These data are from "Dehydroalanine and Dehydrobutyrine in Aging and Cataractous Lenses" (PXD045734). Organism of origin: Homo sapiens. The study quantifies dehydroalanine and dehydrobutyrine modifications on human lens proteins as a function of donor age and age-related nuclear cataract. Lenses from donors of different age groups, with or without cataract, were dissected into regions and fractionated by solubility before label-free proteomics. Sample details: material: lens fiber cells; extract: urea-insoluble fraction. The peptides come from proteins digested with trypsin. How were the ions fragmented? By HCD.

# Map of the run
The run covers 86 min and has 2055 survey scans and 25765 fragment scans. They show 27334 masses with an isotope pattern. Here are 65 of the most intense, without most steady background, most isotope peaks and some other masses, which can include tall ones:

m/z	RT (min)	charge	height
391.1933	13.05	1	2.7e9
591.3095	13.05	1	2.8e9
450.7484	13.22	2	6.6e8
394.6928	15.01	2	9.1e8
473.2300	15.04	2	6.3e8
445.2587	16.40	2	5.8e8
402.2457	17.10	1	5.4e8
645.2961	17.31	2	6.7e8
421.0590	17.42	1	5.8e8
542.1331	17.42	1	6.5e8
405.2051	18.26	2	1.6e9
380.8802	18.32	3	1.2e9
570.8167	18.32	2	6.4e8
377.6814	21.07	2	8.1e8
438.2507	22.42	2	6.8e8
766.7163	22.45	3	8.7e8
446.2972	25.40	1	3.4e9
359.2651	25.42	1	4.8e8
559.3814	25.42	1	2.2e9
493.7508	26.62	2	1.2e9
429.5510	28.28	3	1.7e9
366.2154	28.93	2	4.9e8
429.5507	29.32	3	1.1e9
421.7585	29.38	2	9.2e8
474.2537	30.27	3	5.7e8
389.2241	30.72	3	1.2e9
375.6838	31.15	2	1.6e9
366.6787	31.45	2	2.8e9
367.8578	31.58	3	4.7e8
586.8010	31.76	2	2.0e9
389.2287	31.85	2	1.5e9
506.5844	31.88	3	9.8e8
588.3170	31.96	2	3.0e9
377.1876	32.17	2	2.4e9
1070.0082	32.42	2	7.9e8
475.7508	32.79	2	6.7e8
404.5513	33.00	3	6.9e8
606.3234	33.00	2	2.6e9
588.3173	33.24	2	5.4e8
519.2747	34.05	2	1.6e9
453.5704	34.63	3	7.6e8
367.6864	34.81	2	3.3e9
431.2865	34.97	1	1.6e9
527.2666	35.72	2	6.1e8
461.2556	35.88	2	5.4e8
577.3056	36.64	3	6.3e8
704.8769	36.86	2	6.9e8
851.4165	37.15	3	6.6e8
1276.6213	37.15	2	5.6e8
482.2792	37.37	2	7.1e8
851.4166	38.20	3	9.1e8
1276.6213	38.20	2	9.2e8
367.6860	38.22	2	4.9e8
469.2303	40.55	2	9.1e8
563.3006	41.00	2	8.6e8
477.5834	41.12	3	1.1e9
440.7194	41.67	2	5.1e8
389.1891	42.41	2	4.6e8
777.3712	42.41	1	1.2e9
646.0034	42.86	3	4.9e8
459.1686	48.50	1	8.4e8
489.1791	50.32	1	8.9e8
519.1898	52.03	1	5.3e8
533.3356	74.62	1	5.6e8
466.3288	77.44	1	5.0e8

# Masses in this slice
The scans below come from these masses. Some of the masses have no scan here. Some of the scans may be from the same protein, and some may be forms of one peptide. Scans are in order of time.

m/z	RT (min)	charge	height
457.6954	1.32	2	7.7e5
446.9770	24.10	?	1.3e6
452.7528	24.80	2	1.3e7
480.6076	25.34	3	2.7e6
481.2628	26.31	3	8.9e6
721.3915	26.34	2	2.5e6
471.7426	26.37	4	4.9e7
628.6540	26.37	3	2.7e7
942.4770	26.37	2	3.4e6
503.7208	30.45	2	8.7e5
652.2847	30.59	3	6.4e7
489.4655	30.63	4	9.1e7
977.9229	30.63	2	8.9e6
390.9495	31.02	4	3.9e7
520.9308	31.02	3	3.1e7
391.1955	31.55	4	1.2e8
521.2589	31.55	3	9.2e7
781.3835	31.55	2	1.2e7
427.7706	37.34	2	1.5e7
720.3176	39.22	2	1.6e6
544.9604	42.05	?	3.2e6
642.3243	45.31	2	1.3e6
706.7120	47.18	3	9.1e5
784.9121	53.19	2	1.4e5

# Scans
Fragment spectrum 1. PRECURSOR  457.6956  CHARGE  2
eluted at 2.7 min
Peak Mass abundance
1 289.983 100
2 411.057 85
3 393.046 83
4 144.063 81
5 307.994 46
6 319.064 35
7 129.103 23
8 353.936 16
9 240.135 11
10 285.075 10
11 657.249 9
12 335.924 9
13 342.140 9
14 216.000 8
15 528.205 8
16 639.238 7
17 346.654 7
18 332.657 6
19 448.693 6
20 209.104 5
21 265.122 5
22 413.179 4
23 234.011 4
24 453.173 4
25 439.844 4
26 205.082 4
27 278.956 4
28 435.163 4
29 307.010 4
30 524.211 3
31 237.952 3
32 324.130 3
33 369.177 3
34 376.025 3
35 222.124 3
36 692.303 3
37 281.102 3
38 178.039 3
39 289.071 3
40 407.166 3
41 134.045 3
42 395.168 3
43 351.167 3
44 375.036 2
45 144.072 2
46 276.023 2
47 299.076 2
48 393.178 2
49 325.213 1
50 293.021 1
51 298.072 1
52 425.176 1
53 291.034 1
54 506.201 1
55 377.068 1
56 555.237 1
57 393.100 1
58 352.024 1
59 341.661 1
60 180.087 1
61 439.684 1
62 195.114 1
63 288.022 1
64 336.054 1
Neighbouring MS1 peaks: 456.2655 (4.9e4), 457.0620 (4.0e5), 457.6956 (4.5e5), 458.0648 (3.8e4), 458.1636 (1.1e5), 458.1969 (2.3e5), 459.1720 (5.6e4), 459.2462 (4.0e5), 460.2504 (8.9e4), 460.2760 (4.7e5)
Annotated peaks: 134.045 y1 +D, 205.082 y2 +A, 342.140 y3 +H, 413.179 y4 +A, 528.205 y5 +D, 657.249 y6 +E, 393.178 y7++ +K, 324.130 y3-H2O, 395.168 y4-H2O, 639.238 y6-H2O, 240.135 b2-H2O, 369.177 b3-H2O, 555.237 b5-H2O, 692.303 b6-H2O, 346.654 b6-H2O++, 448.693 p-H2O++
Suggested sequence: EKEDAHAD - high, 90%
From: Neuronal cell adhesion molecule (NRCAM, Q92823)

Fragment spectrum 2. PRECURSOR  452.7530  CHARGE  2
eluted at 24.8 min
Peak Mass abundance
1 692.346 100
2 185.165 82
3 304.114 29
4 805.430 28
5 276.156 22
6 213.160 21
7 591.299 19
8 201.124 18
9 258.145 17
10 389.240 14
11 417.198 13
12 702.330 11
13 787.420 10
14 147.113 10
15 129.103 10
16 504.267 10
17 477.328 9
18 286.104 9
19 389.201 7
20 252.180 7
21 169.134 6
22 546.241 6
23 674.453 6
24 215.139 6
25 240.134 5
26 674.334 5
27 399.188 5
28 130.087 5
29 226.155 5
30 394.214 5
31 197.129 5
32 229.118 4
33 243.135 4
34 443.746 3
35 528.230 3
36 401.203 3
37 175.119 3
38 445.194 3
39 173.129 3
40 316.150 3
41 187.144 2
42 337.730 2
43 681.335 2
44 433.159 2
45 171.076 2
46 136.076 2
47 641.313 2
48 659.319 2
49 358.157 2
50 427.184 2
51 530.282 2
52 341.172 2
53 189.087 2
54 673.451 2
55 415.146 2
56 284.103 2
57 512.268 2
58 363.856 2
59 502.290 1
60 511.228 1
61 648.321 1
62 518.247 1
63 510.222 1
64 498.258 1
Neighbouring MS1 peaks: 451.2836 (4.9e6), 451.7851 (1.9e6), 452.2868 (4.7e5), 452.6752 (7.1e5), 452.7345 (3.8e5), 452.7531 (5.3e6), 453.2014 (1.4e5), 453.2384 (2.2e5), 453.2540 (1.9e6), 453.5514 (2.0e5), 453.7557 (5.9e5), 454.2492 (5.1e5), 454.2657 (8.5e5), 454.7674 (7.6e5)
Annotated peaks: 147.113 y1 +K, 276.156 y2 +E, 389.240 y3 +I, 504.267 y4 +D, 591.299 y5 +S, 692.346 y6 +T, 805.430 y7 +L, 213.160 b2 +VL, 129.103 y1-H2O, 130.087 y1-NH3, 258.145 y2-H2O, 674.334 y6-H2O, 787.420 y7-H2O, 394.214 y7-H2O++, 498.258 b5-H2O, 185.165 a2, 443.746 p-H2O++, 171.076 internal TS-H2O, 187.144 internal LT-CO, 189.087 internal TS, 197.129 internal LT-H2O, 201.124 internal DI-CO, 215.139 internal LT, 229.118 internal DI, 243.135 internal IE, 286.104 internal TSD-H2O, 304.114 internal TSD, 316.150 internal SDI, 417.198 internal LTSD, 445.194 internal SDIE
Suggested sequence: VLTSDIEK - very high, 99%
From: NADP-dependent malic enzyme (ME1, P48163)

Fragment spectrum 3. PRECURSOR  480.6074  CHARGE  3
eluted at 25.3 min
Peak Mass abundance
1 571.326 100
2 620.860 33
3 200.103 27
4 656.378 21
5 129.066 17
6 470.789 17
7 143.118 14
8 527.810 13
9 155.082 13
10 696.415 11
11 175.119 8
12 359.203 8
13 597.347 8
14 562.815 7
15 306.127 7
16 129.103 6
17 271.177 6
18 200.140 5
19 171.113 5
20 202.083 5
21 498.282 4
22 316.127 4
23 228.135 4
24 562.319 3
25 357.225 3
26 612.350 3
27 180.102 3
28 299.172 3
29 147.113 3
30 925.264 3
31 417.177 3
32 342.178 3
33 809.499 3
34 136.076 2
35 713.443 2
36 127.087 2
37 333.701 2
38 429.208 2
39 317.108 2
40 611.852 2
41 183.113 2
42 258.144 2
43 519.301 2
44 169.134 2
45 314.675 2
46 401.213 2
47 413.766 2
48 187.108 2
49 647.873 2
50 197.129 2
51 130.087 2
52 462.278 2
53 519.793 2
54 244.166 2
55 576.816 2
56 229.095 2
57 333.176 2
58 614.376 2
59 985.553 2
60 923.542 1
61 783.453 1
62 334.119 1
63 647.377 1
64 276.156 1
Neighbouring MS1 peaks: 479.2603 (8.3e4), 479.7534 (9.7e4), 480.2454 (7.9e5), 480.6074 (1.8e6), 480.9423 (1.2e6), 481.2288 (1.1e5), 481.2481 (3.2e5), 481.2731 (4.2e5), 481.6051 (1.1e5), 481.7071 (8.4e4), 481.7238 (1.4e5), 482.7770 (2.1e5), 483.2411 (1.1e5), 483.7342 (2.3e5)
Annotated peaks: 175.119 y1 +R, 359.203 y3 +PS, 614.376 y5 +VR, 713.443 y6 +V, 357.225 y6++, 413.766 y7++ +I, 470.789 y8++ +N, 527.810 y9++ +N, 571.326 y10++ +S, 620.860 y11++ +V, 656.378 y12++ +A, 129.066 b2 +GA, 200.103 b3 +A, 299.172 b4 +V, 342.178 y3-NH3, 498.282 y4-NH3, 597.347 y5-NH3, 696.415 y6-NH3, 809.499 y7-NH3, 923.542 y8-NH3, 462.278 y8-NH3++, 519.301 y9-NH3++, 562.319 y10-H2O++, 562.815 y10-NH3++, 611.852 y11-H2O++, 612.350 y11-NH3++, 647.377 y12-H2O++, 271.177 a4, 143.118 internal AV-CO, 171.113 internal AV, 187.108 internal VS, 200.140 internal NI-CO, 202.083 internal SN, 228.135 internal NI, 229.095 internal NN, 258.144 internal AVS, 316.127 internal SNN, 429.208 internal SNNI, 647.873 y12-H2O++ isotope
Suggested sequence: GAAVSNNIVVRPSR - very high, 99%
From: Neuronal cell adhesion molecule (NRCAM, Q92823)

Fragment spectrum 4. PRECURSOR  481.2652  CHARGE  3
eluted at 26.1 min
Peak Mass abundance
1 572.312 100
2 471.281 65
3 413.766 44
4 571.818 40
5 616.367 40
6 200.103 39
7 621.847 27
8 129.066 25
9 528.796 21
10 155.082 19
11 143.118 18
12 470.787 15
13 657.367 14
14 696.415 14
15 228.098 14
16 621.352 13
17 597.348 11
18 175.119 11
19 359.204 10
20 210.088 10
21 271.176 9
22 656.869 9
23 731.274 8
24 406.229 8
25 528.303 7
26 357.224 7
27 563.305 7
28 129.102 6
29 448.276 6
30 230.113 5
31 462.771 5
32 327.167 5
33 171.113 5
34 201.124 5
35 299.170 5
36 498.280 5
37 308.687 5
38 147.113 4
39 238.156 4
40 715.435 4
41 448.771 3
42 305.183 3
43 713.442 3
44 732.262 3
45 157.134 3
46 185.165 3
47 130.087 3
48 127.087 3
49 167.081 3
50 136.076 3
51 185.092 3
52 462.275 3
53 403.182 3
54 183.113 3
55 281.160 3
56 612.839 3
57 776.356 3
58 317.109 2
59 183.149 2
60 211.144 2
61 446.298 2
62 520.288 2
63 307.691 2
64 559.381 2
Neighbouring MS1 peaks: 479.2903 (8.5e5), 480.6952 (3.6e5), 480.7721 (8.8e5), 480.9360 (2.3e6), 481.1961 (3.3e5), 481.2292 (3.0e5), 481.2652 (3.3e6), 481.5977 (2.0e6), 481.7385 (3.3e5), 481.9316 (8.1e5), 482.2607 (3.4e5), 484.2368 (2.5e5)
Relative to scan 3, the neutral mass is about 1.97 Da heavier. The peaks in common include that scan's b2, b3, b4, y1, y3, y6, y6++ and y7++. Moved by the same mass, divided by the ion's charge: that scan's y9++ to 528.796, y10++ to 572.312, y11++ to 621.847, y12++ to 657.367.
Annotated peaks: 175.119 y1 +R, 359.204 y3 +PS, 307.691 y5++ +VR, 713.442 y6 +V, 357.224 y6++, 413.766 y7++ +I, 471.281 y8++ +N[+0.9840], 528.796 y9++ +N[+0.9840], 572.312 y10++ +S, 621.847 y11++ +V, 657.367 y12++ +A, 129.066 b2 +GA, 200.103 b3 +A, 299.170 b4 +V, 498.280 y4-NH3, 597.348 y5-NH3, 696.415 y6-NH3, 462.275 y8-H2O++, 462.771 y8-NH3++, 520.288 y9-NH3++, 563.305 y10-H2O++, 612.839 y11-H2O++, 281.160 b4-H2O, 271.176 a4, 143.118 internal AV-CO, 167.081 internal PS-H2O, 171.113 internal AV, 185.092 internal PS
Suggested sequence: GAAVSN[+0.9840]N[+0.9840]IVVRPSR - high, 95%
From: Neuronal cell adhesion molecule (NRCAM, Q92823)

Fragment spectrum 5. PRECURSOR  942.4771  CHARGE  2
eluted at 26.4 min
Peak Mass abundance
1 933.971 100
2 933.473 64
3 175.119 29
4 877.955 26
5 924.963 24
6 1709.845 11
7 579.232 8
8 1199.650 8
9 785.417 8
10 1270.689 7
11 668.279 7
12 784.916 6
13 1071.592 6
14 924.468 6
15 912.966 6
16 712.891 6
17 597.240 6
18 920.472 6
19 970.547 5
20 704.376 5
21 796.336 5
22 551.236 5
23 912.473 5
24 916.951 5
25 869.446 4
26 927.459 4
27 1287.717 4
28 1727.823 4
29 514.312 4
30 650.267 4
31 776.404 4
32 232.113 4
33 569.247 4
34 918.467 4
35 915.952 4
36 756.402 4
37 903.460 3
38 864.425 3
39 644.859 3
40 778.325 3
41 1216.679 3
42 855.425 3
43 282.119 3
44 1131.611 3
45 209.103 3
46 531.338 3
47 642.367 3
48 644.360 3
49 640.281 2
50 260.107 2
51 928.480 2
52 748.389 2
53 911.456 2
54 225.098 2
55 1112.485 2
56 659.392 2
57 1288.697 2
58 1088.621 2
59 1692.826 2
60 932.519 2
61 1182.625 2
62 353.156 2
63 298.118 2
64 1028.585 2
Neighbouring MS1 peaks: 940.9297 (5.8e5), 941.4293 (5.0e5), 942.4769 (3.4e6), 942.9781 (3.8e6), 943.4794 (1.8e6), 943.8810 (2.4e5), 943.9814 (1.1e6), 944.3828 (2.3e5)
Annotated peaks: 175.119 y1 +R, 531.338 y4 +SIR, 659.392 y5 +Q, 1088.621 y9, 1216.679 y10 +Q, 1287.717 y11 +A, 644.360 y11++, 712.891 y12++ +H, 756.402 y13++ +S, 784.916 y14++ +G, 877.955 y15++ +W, 597.240 b5, 668.279 b6 +A, 796.336 b7 +Q, 1112.485 b10 +TSQ, 1709.845 b15, 855.425 b15++, 514.312 y4-NH3, 642.367 y5-NH3, 970.547 y8-NH3, 1071.592 y9-NH3, 1199.650 y10-NH3, 1270.689 y11-NH3, 704.376 y12-NH3++, 776.404 y14-NH3++, 869.446 y15-NH3++, 298.118 b2-H2O, 579.232 b5-H2O, 650.267 b6-H2O, 778.325 b7-H2O, 1692.826 b15-NH3, 569.247 a5, 640.281 a6, 933.473 p-H2O++, 933.971 p-NH3++, 209.103 internal HA, 225.098 internal SH, 282.119 internal GSH, 353.156 internal GSHA, 644.859 y11++ isotope, 785.417 y14++ isotope
Suggested sequence: EWGSHAQTSQIQSIRR - very high, 99%
From: Beta-crystallin A3 (CRYBA1, P05813)

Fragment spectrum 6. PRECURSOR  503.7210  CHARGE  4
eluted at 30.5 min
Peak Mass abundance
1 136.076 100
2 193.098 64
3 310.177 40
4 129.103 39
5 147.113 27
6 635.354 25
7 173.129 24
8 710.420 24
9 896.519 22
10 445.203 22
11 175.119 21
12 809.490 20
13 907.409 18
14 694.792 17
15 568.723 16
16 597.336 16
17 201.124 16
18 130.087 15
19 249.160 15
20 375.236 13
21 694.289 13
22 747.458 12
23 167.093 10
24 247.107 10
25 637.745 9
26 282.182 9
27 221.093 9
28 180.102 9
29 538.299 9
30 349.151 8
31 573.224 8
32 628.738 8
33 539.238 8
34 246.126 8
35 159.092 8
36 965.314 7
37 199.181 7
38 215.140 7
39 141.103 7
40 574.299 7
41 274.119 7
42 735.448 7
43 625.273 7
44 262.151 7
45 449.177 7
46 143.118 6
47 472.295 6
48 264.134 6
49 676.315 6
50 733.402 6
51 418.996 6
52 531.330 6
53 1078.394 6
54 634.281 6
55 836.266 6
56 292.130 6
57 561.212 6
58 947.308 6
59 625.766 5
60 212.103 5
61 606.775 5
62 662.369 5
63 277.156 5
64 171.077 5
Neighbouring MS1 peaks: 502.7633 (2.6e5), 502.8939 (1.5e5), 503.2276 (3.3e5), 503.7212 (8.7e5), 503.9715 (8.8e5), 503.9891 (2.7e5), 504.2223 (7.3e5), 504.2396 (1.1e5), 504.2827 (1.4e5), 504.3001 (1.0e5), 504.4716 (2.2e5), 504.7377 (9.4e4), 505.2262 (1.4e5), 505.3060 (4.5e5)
Annotated peaks: 147.113 y1 +K, 310.177 y2 +Y, 573.224 y9++, 637.745 y10++ +E, 694.289 y11++ +L, 221.093 b2 +GY, 349.151 b3 +Q, 129.103 y1-H2O, 130.087 y1-NH3, 628.738 y10-H2O++, 193.098 a2, 136.076 imm Y, 694.792 y11++ isotope
Suggested sequence: GYQYILEC[+57.0215]DH[+57.0215]HGGDYK - low, 50%; GYQYILEC[+57.0215]D[+57.0215]HHGGDYK - very low, 10%; GYQYILEC[+57.0215]DHH[+57.0215]GGDYK - very low, 10%
Localization is not certain.
From: Beta-crystallin A3 (CRYBA1, P05813), if the peptide is right

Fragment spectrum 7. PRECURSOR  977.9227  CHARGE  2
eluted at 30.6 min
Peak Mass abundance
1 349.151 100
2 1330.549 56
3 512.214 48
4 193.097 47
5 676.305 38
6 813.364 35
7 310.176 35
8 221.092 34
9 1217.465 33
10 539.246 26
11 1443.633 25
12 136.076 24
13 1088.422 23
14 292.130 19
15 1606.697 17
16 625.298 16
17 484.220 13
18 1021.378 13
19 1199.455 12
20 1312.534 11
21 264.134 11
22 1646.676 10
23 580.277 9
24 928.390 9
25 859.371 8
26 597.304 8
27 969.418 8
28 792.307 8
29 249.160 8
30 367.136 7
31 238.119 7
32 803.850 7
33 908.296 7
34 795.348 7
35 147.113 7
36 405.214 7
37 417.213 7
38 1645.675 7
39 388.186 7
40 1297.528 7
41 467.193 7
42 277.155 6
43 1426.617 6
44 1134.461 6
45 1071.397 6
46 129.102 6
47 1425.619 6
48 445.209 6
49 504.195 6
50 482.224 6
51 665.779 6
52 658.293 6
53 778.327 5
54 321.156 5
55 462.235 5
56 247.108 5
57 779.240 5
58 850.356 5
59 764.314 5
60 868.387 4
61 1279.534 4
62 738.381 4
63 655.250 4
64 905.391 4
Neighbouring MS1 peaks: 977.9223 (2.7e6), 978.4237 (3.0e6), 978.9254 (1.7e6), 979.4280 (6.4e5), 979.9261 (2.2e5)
Annotated peaks: 147.113 y1 +K, 310.176 y2 +Y, 482.224 y4 +GD, 539.246 y5 +G, 676.305 y6 +H, 813.364 y7 +H, 928.390 y8 +D, 1088.422 y9 +C[+57.0215], 1217.465 y10 +E, 1330.549 y11 +L, 665.779 y11++, 1443.633 y12 +I, 1606.697 y13 +Y, 803.850 y13++, 221.092 b2 +GY, 349.151 b3 +Q, 512.214 b4 +Y, 625.298 b5 +I, 738.381 b6 +L, 1279.534 b10, 1645.675 b14, 129.102 y1-H2O, 658.293 y6-H2O, 795.348 y7-H2O, 1071.397 y9-NH3, 1199.455 y10-H2O, 1312.534 y11-H2O, 1425.619 y12-H2O, 1426.617 y12-NH3, 859.371 y14-NH3++, 193.097 a2, 321.156 a3, 484.220 a4, 597.304 a5, 969.418 p-NH3++, 249.160 internal YI-CO, 264.134 internal YQ-CO, 277.155 internal YI, 292.130 internal YQ, 367.136 internal HGGD, 405.214 internal QYI, 136.076 imm Y, 1646.676 b14 isotope
Suggested sequence: GYQYILEC[+57.0215]DHHGGDYK - very high, 99%
From: Beta-crystallin A3 (CRYBA1, P05813)

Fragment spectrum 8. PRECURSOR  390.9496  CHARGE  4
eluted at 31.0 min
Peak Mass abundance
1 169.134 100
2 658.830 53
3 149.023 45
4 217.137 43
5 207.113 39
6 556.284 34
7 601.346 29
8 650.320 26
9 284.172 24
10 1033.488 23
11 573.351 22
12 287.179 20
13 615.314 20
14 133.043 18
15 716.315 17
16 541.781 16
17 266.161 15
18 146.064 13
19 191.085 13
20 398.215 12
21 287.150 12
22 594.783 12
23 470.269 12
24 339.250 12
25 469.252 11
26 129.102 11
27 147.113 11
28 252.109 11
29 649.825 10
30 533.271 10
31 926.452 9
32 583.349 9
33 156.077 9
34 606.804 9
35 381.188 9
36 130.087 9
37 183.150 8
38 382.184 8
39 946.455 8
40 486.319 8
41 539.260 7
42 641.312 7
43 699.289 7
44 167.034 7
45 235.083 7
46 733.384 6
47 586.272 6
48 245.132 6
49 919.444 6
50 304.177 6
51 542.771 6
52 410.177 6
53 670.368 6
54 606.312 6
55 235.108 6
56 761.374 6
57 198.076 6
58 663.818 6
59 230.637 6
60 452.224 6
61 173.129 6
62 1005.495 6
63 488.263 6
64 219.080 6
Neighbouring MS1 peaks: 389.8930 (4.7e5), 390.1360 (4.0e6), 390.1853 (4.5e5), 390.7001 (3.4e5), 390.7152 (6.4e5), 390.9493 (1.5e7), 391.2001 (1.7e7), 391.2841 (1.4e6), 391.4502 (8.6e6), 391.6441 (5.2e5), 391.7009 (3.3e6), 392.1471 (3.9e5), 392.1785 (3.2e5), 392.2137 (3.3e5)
Annotated peaks: 147.113 y1 +K, 284.172 y2 +H, 398.215 y3 +N, 469.252 y4 +A, 556.284 y5 +S, 716.315 y6 +C[+57.0215], 926.452 y8 +PI, 541.781 y9++ +R, 615.314 y10++ +F, 658.830 y11++ +S, 245.132 b2 +LM, 1005.495 b8, 129.102 y1-H2O, 130.087 y1-NH3, 266.161 y2-H2O, 381.188 y3-NH3, 452.224 y4-NH3, 539.260 y5-NH3, 699.289 y6-NH3, 533.271 y9-NH3++, 606.312 y10-H2O++, 606.804 y10-NH3++, 649.825 y11-H2O++, 650.320 y11-NH3++, 217.137 a2, 410.177 internal SANH, 488.263 internal SFRP, 133.043 imm C(cam)
Suggested sequence: LMSFRPIC[+57.0215]SANHK - very high, 99%
From: Beta-crystallin A3 (CRYBA1, P05813)

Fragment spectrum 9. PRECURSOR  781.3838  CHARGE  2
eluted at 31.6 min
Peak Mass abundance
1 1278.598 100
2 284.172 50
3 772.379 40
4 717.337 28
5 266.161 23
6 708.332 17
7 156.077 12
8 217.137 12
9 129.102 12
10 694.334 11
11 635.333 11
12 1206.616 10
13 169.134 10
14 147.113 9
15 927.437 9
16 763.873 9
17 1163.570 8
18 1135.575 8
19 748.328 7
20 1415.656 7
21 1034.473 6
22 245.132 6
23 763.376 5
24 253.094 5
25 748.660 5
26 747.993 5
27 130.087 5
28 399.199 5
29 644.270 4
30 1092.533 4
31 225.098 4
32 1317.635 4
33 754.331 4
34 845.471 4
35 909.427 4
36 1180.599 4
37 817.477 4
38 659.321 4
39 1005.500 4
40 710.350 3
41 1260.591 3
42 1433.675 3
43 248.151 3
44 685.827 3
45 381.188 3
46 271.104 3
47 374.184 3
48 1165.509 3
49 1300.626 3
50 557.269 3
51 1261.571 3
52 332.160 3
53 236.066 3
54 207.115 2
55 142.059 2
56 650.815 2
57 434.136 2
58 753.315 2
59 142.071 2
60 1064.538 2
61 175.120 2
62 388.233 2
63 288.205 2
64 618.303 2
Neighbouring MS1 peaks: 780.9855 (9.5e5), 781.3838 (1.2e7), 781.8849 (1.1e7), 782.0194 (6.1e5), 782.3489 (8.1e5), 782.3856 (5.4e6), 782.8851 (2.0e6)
Relative to scan 8, the neutral mass is about 0.98 Da heavier. Recurring here: that scan's b2, b8, y1 and y2. Shifted by that mass, divided by the ion's charge: that scan's y3 to 399.199, y5 to 557.269, y8 to 927.437, y11++ to 659.321.
Annotated peaks: 147.113 y1 +K, 284.172 y2 +H, 399.199 y3 +N[+0.9840], 557.269 y5 +SA, 927.437 y8 +PIC[+57.0215], 1317.635 y11 +SFR, 659.321 y11++, 245.132 b2 +LM, 332.160 b3 +S, 635.333 b5 +FR, 845.471 b7 +PI, 1005.500 b8 +C[+57.0215], 1092.533 b9 +S, 1163.570 b10 +A, 1278.598 b11 +N[+0.9840], 1415.656 b12 +H, 708.332 b12++, 129.102 y1-H2O, 130.087 y1-NH3, 266.161 y2-H2O, 381.188 y3-H2O, 909.427 y8-H2O, 650.815 y11-NH3++, 618.303 b5-NH3, 1260.591 b11-H2O, 1261.571 b11-NH3, 217.137 a2, 817.477 a7, 1064.538 a9, 1135.575 a10, 772.379 p-H2O++, 225.098 internal N[+0.9840]H-CO, 253.094 internal N[+0.9840]H, 434.136 internal C[+57.0215]SAN[+0.9840], 644.270 internal PIC[+57.0215]SAN[+0.9840]
Suggested sequence: LMSFRPIC[+57.0215]SAN[+0.9840]HK - very high, 99%
From: Beta-crystallin A3 (CRYBA1, P05813)

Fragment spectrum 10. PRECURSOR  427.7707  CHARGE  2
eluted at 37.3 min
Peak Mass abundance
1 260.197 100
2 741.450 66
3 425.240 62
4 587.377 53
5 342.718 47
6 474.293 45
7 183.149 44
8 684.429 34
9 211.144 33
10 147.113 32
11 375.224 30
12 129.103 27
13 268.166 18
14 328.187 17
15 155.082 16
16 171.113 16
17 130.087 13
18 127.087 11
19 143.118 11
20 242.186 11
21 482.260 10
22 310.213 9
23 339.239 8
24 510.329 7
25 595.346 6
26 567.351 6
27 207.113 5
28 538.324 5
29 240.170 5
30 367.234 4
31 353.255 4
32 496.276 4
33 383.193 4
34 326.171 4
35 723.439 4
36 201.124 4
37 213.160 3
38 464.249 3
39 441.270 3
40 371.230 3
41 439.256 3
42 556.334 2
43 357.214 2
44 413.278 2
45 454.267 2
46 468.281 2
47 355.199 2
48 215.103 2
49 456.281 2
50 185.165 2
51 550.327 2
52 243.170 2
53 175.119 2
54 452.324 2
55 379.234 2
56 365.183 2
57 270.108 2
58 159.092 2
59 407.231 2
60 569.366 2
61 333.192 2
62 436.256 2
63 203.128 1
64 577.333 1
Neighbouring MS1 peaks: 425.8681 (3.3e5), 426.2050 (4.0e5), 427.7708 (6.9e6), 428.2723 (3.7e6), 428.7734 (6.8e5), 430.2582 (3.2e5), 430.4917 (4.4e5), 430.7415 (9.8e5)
Annotated peaks: 147.113 y1 +K, 260.197 y2 +L, 375.224 y3 +D, 474.293 y4 +V, 587.377 y5 +L, 684.429 y6 +P, 342.718 y6++, 741.450 y7 +G, 371.230 y7++, 171.113 b2 +LG, 268.166 b3 +P, 595.346 b6 +LVD, 129.103 y1-H2O, 130.087 y1-NH3, 242.186 y2-H2O, 243.170 y2-NH3, 357.214 y3-H2O, 456.281 y4-H2O, 569.366 y5-H2O, 723.439 y7-H2O, 577.333 b6-H2O, 143.118 a2, 240.170 a3, 567.351 a6, 127.087 internal GP-CO, 155.082 internal GP, 183.149 internal PL-CO, 185.165 internal LV-CO, 211.144 internal PL, 213.160 internal LV, 215.103 internal VD, 310.213 internal PLV, 328.187 internal LVD, 367.234 internal GPLV, 425.240 internal PLVD, 441.270 internal LVDL, 538.324 internal PLVDL
Suggested sequence: LGPLVDLK - very high, 99%
From: Neuronal cell adhesion molecule (NRCAM, Q92823)

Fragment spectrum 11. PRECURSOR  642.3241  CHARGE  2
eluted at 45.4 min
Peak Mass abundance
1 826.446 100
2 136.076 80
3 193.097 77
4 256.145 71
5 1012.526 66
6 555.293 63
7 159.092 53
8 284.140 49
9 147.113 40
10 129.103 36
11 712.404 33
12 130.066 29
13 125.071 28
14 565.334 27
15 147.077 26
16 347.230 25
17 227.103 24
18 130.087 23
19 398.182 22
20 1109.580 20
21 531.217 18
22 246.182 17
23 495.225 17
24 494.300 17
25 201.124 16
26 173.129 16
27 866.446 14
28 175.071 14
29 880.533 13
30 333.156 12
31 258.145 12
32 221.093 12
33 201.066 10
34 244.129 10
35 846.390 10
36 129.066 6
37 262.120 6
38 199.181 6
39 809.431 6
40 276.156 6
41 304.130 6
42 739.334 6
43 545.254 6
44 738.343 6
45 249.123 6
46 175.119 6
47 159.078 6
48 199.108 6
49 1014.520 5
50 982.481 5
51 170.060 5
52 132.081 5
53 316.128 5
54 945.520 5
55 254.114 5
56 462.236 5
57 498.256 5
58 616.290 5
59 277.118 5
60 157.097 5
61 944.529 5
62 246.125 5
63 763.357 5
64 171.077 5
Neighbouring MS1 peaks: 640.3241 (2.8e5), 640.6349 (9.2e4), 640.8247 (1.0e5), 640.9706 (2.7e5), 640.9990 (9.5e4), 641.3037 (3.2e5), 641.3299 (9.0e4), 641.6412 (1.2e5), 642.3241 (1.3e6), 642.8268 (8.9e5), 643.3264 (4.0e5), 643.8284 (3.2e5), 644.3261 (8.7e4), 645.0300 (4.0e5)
Annotated peaks: 147.113 y1 +K, 246.182 y2 +V, 347.230 y3 +T, 494.300 y4 +F, 565.334 y5 +A, 712.404 y6 +F, 826.446 y7 +N, 1012.526 y8 +W, 1109.580 y9 +P, 555.293 y9++, 175.071 b2 +SS, 129.103 y1-H2O, 130.087 y1-NH3, 498.256 y8-NH3++, 254.114 b3-H2O, 147.077 a2, 244.129 a3, 173.129 internal TV-CO, 201.124 internal TV, 249.123 internal FT, 256.145 internal PW-CO, 262.120 internal NF, 284.140 internal PW, 333.156 internal NFA, 398.182 internal PWN, 545.254 internal PWNF, 616.290 internal PWNFA, 763.357 internal PWNFAF, 159.092 imm W
Suggested sequence: SSPWNFAFTVK - very high, 99%
From: Band 4.1-like protein 1 (EPB41L1, Q9H4G0)

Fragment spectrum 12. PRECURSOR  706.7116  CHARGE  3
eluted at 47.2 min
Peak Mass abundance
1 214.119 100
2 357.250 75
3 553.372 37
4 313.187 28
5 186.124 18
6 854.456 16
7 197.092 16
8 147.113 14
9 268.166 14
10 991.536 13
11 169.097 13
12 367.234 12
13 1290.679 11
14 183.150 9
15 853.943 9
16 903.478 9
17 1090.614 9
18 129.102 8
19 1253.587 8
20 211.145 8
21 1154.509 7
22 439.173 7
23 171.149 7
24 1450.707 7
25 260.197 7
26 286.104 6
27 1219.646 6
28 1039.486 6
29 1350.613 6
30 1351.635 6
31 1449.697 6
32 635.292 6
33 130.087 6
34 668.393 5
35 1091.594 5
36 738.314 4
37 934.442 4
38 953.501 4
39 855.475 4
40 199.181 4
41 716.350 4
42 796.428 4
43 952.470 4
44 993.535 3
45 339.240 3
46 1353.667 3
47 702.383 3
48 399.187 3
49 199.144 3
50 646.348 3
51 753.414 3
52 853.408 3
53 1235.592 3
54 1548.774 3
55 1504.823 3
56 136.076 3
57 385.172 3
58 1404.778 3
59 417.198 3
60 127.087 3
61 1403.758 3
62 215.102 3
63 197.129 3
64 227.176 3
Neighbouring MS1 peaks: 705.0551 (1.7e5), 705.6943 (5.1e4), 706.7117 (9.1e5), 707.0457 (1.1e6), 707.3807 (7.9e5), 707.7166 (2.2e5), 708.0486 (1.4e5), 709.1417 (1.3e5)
Annotated peaks: 147.113 y1 +K, 260.197 y2 +L, 357.250 y3 +P, 553.372 y5 +PV, 668.393 y6 +D, 991.536 y8 +HW, 1090.614 y9 +V, 1219.646 y10 +E, 1290.679 y11 +A, 1403.758 y12 +L, 702.383 y12++, 1504.823 y13 +T, 796.428 y14++ +S, 853.943 y15++ +N[+0.9840], 903.478 y16++ +V, 214.119 b2 +VN, 313.187 b3 +V, 129.102 y1-H2O, 130.087 y1-NH3, 339.240 y3-H2O, 197.092 b2-NH3, 186.124 a2, 171.149 internal VV-CO, 183.150 internal PL-CO, 197.129 internal PV, 199.144 internal VV, 211.145 internal PL, 215.102 internal VN[+0.9840], 417.198 internal N[+0.9840]STL, 439.173 internal HWD
Suggested sequence: VNVVN[+0.9840]STLAEVHWDPVPLK - very high, 99%
From: Neuronal cell adhesion molecule (NRCAM, Q92823)

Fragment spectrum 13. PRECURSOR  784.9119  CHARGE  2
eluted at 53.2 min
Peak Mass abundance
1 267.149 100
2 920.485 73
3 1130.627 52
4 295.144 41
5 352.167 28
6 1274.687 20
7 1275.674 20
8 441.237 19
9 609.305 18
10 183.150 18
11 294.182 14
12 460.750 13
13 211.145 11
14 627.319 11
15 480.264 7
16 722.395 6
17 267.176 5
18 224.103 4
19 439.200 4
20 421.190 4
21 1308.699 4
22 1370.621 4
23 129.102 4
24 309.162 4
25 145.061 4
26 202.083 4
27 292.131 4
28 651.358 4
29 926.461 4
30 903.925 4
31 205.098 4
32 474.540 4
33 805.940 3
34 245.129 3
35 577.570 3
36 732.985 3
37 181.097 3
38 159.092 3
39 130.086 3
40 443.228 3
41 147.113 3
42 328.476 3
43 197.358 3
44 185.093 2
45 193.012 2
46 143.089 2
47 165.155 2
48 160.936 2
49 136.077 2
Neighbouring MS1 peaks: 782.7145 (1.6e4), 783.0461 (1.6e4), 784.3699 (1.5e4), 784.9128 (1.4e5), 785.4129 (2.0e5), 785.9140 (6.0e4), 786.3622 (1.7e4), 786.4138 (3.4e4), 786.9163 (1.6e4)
Annotated peaks: 147.113 y1 +K, 294.182 y2 +F, 480.264 y3 +W, 609.305 y4 +E, 722.395 y5 +I, 920.485 y7 +PT, 460.750 y7++, 1130.627 y9 +PL, 1274.687 y11 +GS, 295.144 b2 +FF, 352.167 b3 +G, 439.200 b4 +S, 129.102 y1-H2O, 130.086 y1-NH3, 421.190 b4-H2O, 267.149 a2, 145.061 internal GS, 183.150 internal PL-CO, 185.093 internal SP, 205.098 internal FG, 211.145 internal PL, 292.131 internal FGS, 441.237 internal PTIE, 627.319 internal PTIEW, 159.092 imm W
Suggested sequence: FFGSPLPTIEWFK - very high, 99%
From: Neuronal cell adhesion molecule (NRCAM, Q92823)

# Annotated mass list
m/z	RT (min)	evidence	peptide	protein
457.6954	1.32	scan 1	EKEDAHAD	NRCAM
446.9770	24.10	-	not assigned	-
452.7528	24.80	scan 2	VLTSDIEK	ME1
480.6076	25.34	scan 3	GAAVSNNIVVRPSR	NRCAM
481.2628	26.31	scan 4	GAAVSN[+0.9840]N[+0.9840]IVVRPSR	NRCAM
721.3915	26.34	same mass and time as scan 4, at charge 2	GAAVSN[+0.9840]N[+0.9840]IVVRPSR	NRCAM
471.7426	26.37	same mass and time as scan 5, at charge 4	EWGSHAQTSQIQSIRR	CRYBA1
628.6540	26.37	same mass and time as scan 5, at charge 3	EWGSHAQTSQIQSIRR	CRYBA1
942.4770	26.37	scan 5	EWGSHAQTSQIQSIRR	CRYBA1
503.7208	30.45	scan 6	GYQYILEC[+57.0215]DH[+57.0215]HGGDYK (uncertain)	CRYBA1, if the peptide is right
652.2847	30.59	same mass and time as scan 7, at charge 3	GYQYILEC[+57.0215]DHHGGDYK	CRYBA1
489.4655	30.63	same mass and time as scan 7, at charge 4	GYQYILEC[+57.0215]DHHGGDYK	CRYBA1
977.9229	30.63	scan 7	GYQYILEC[+57.0215]DHHGGDYK	CRYBA1
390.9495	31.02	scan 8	LMSFRPIC[+57.0215]SANHK	CRYBA1
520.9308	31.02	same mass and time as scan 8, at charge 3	LMSFRPIC[+57.0215]SANHK	CRYBA1
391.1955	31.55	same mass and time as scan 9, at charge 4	LMSFRPIC[+57.0215]SAN[+0.9840]HK	CRYBA1
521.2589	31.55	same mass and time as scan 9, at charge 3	LMSFRPIC[+57.0215]SAN[+0.9840]HK	CRYBA1
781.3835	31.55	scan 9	LMSFRPIC[+57.0215]SAN[+0.9840]HK	CRYBA1
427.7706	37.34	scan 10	LGPLVDLK	NRCAM
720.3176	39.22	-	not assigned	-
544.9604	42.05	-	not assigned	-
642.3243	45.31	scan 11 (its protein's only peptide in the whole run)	SSPWNFAFTVK	EPB41L1 (rests on one peptide)
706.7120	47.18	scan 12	VNVVN[+0.9840]STLAEVHWDPVPLK	NRCAM
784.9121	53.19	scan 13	FFGSPLPTIEWFK	NRCAM

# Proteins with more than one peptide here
- Scans 1, 3, 4, 10, 12 and 13: 5 peptides of Neuronal cell adhesion molecule (NRCAM, Q92823). These scans cover residues 130-143, 478-490, 854-872, 998-1005 and 1202-1209 of its 1304 residues.
- Scans 5, 7, 8 and 9: 3 peptides of Beta-crystallin A3 (CRYBA1, P05813). These scans cover residues 110-122, 178-193 and 197-212 of its 215 residues. Scan 6 may belong here too.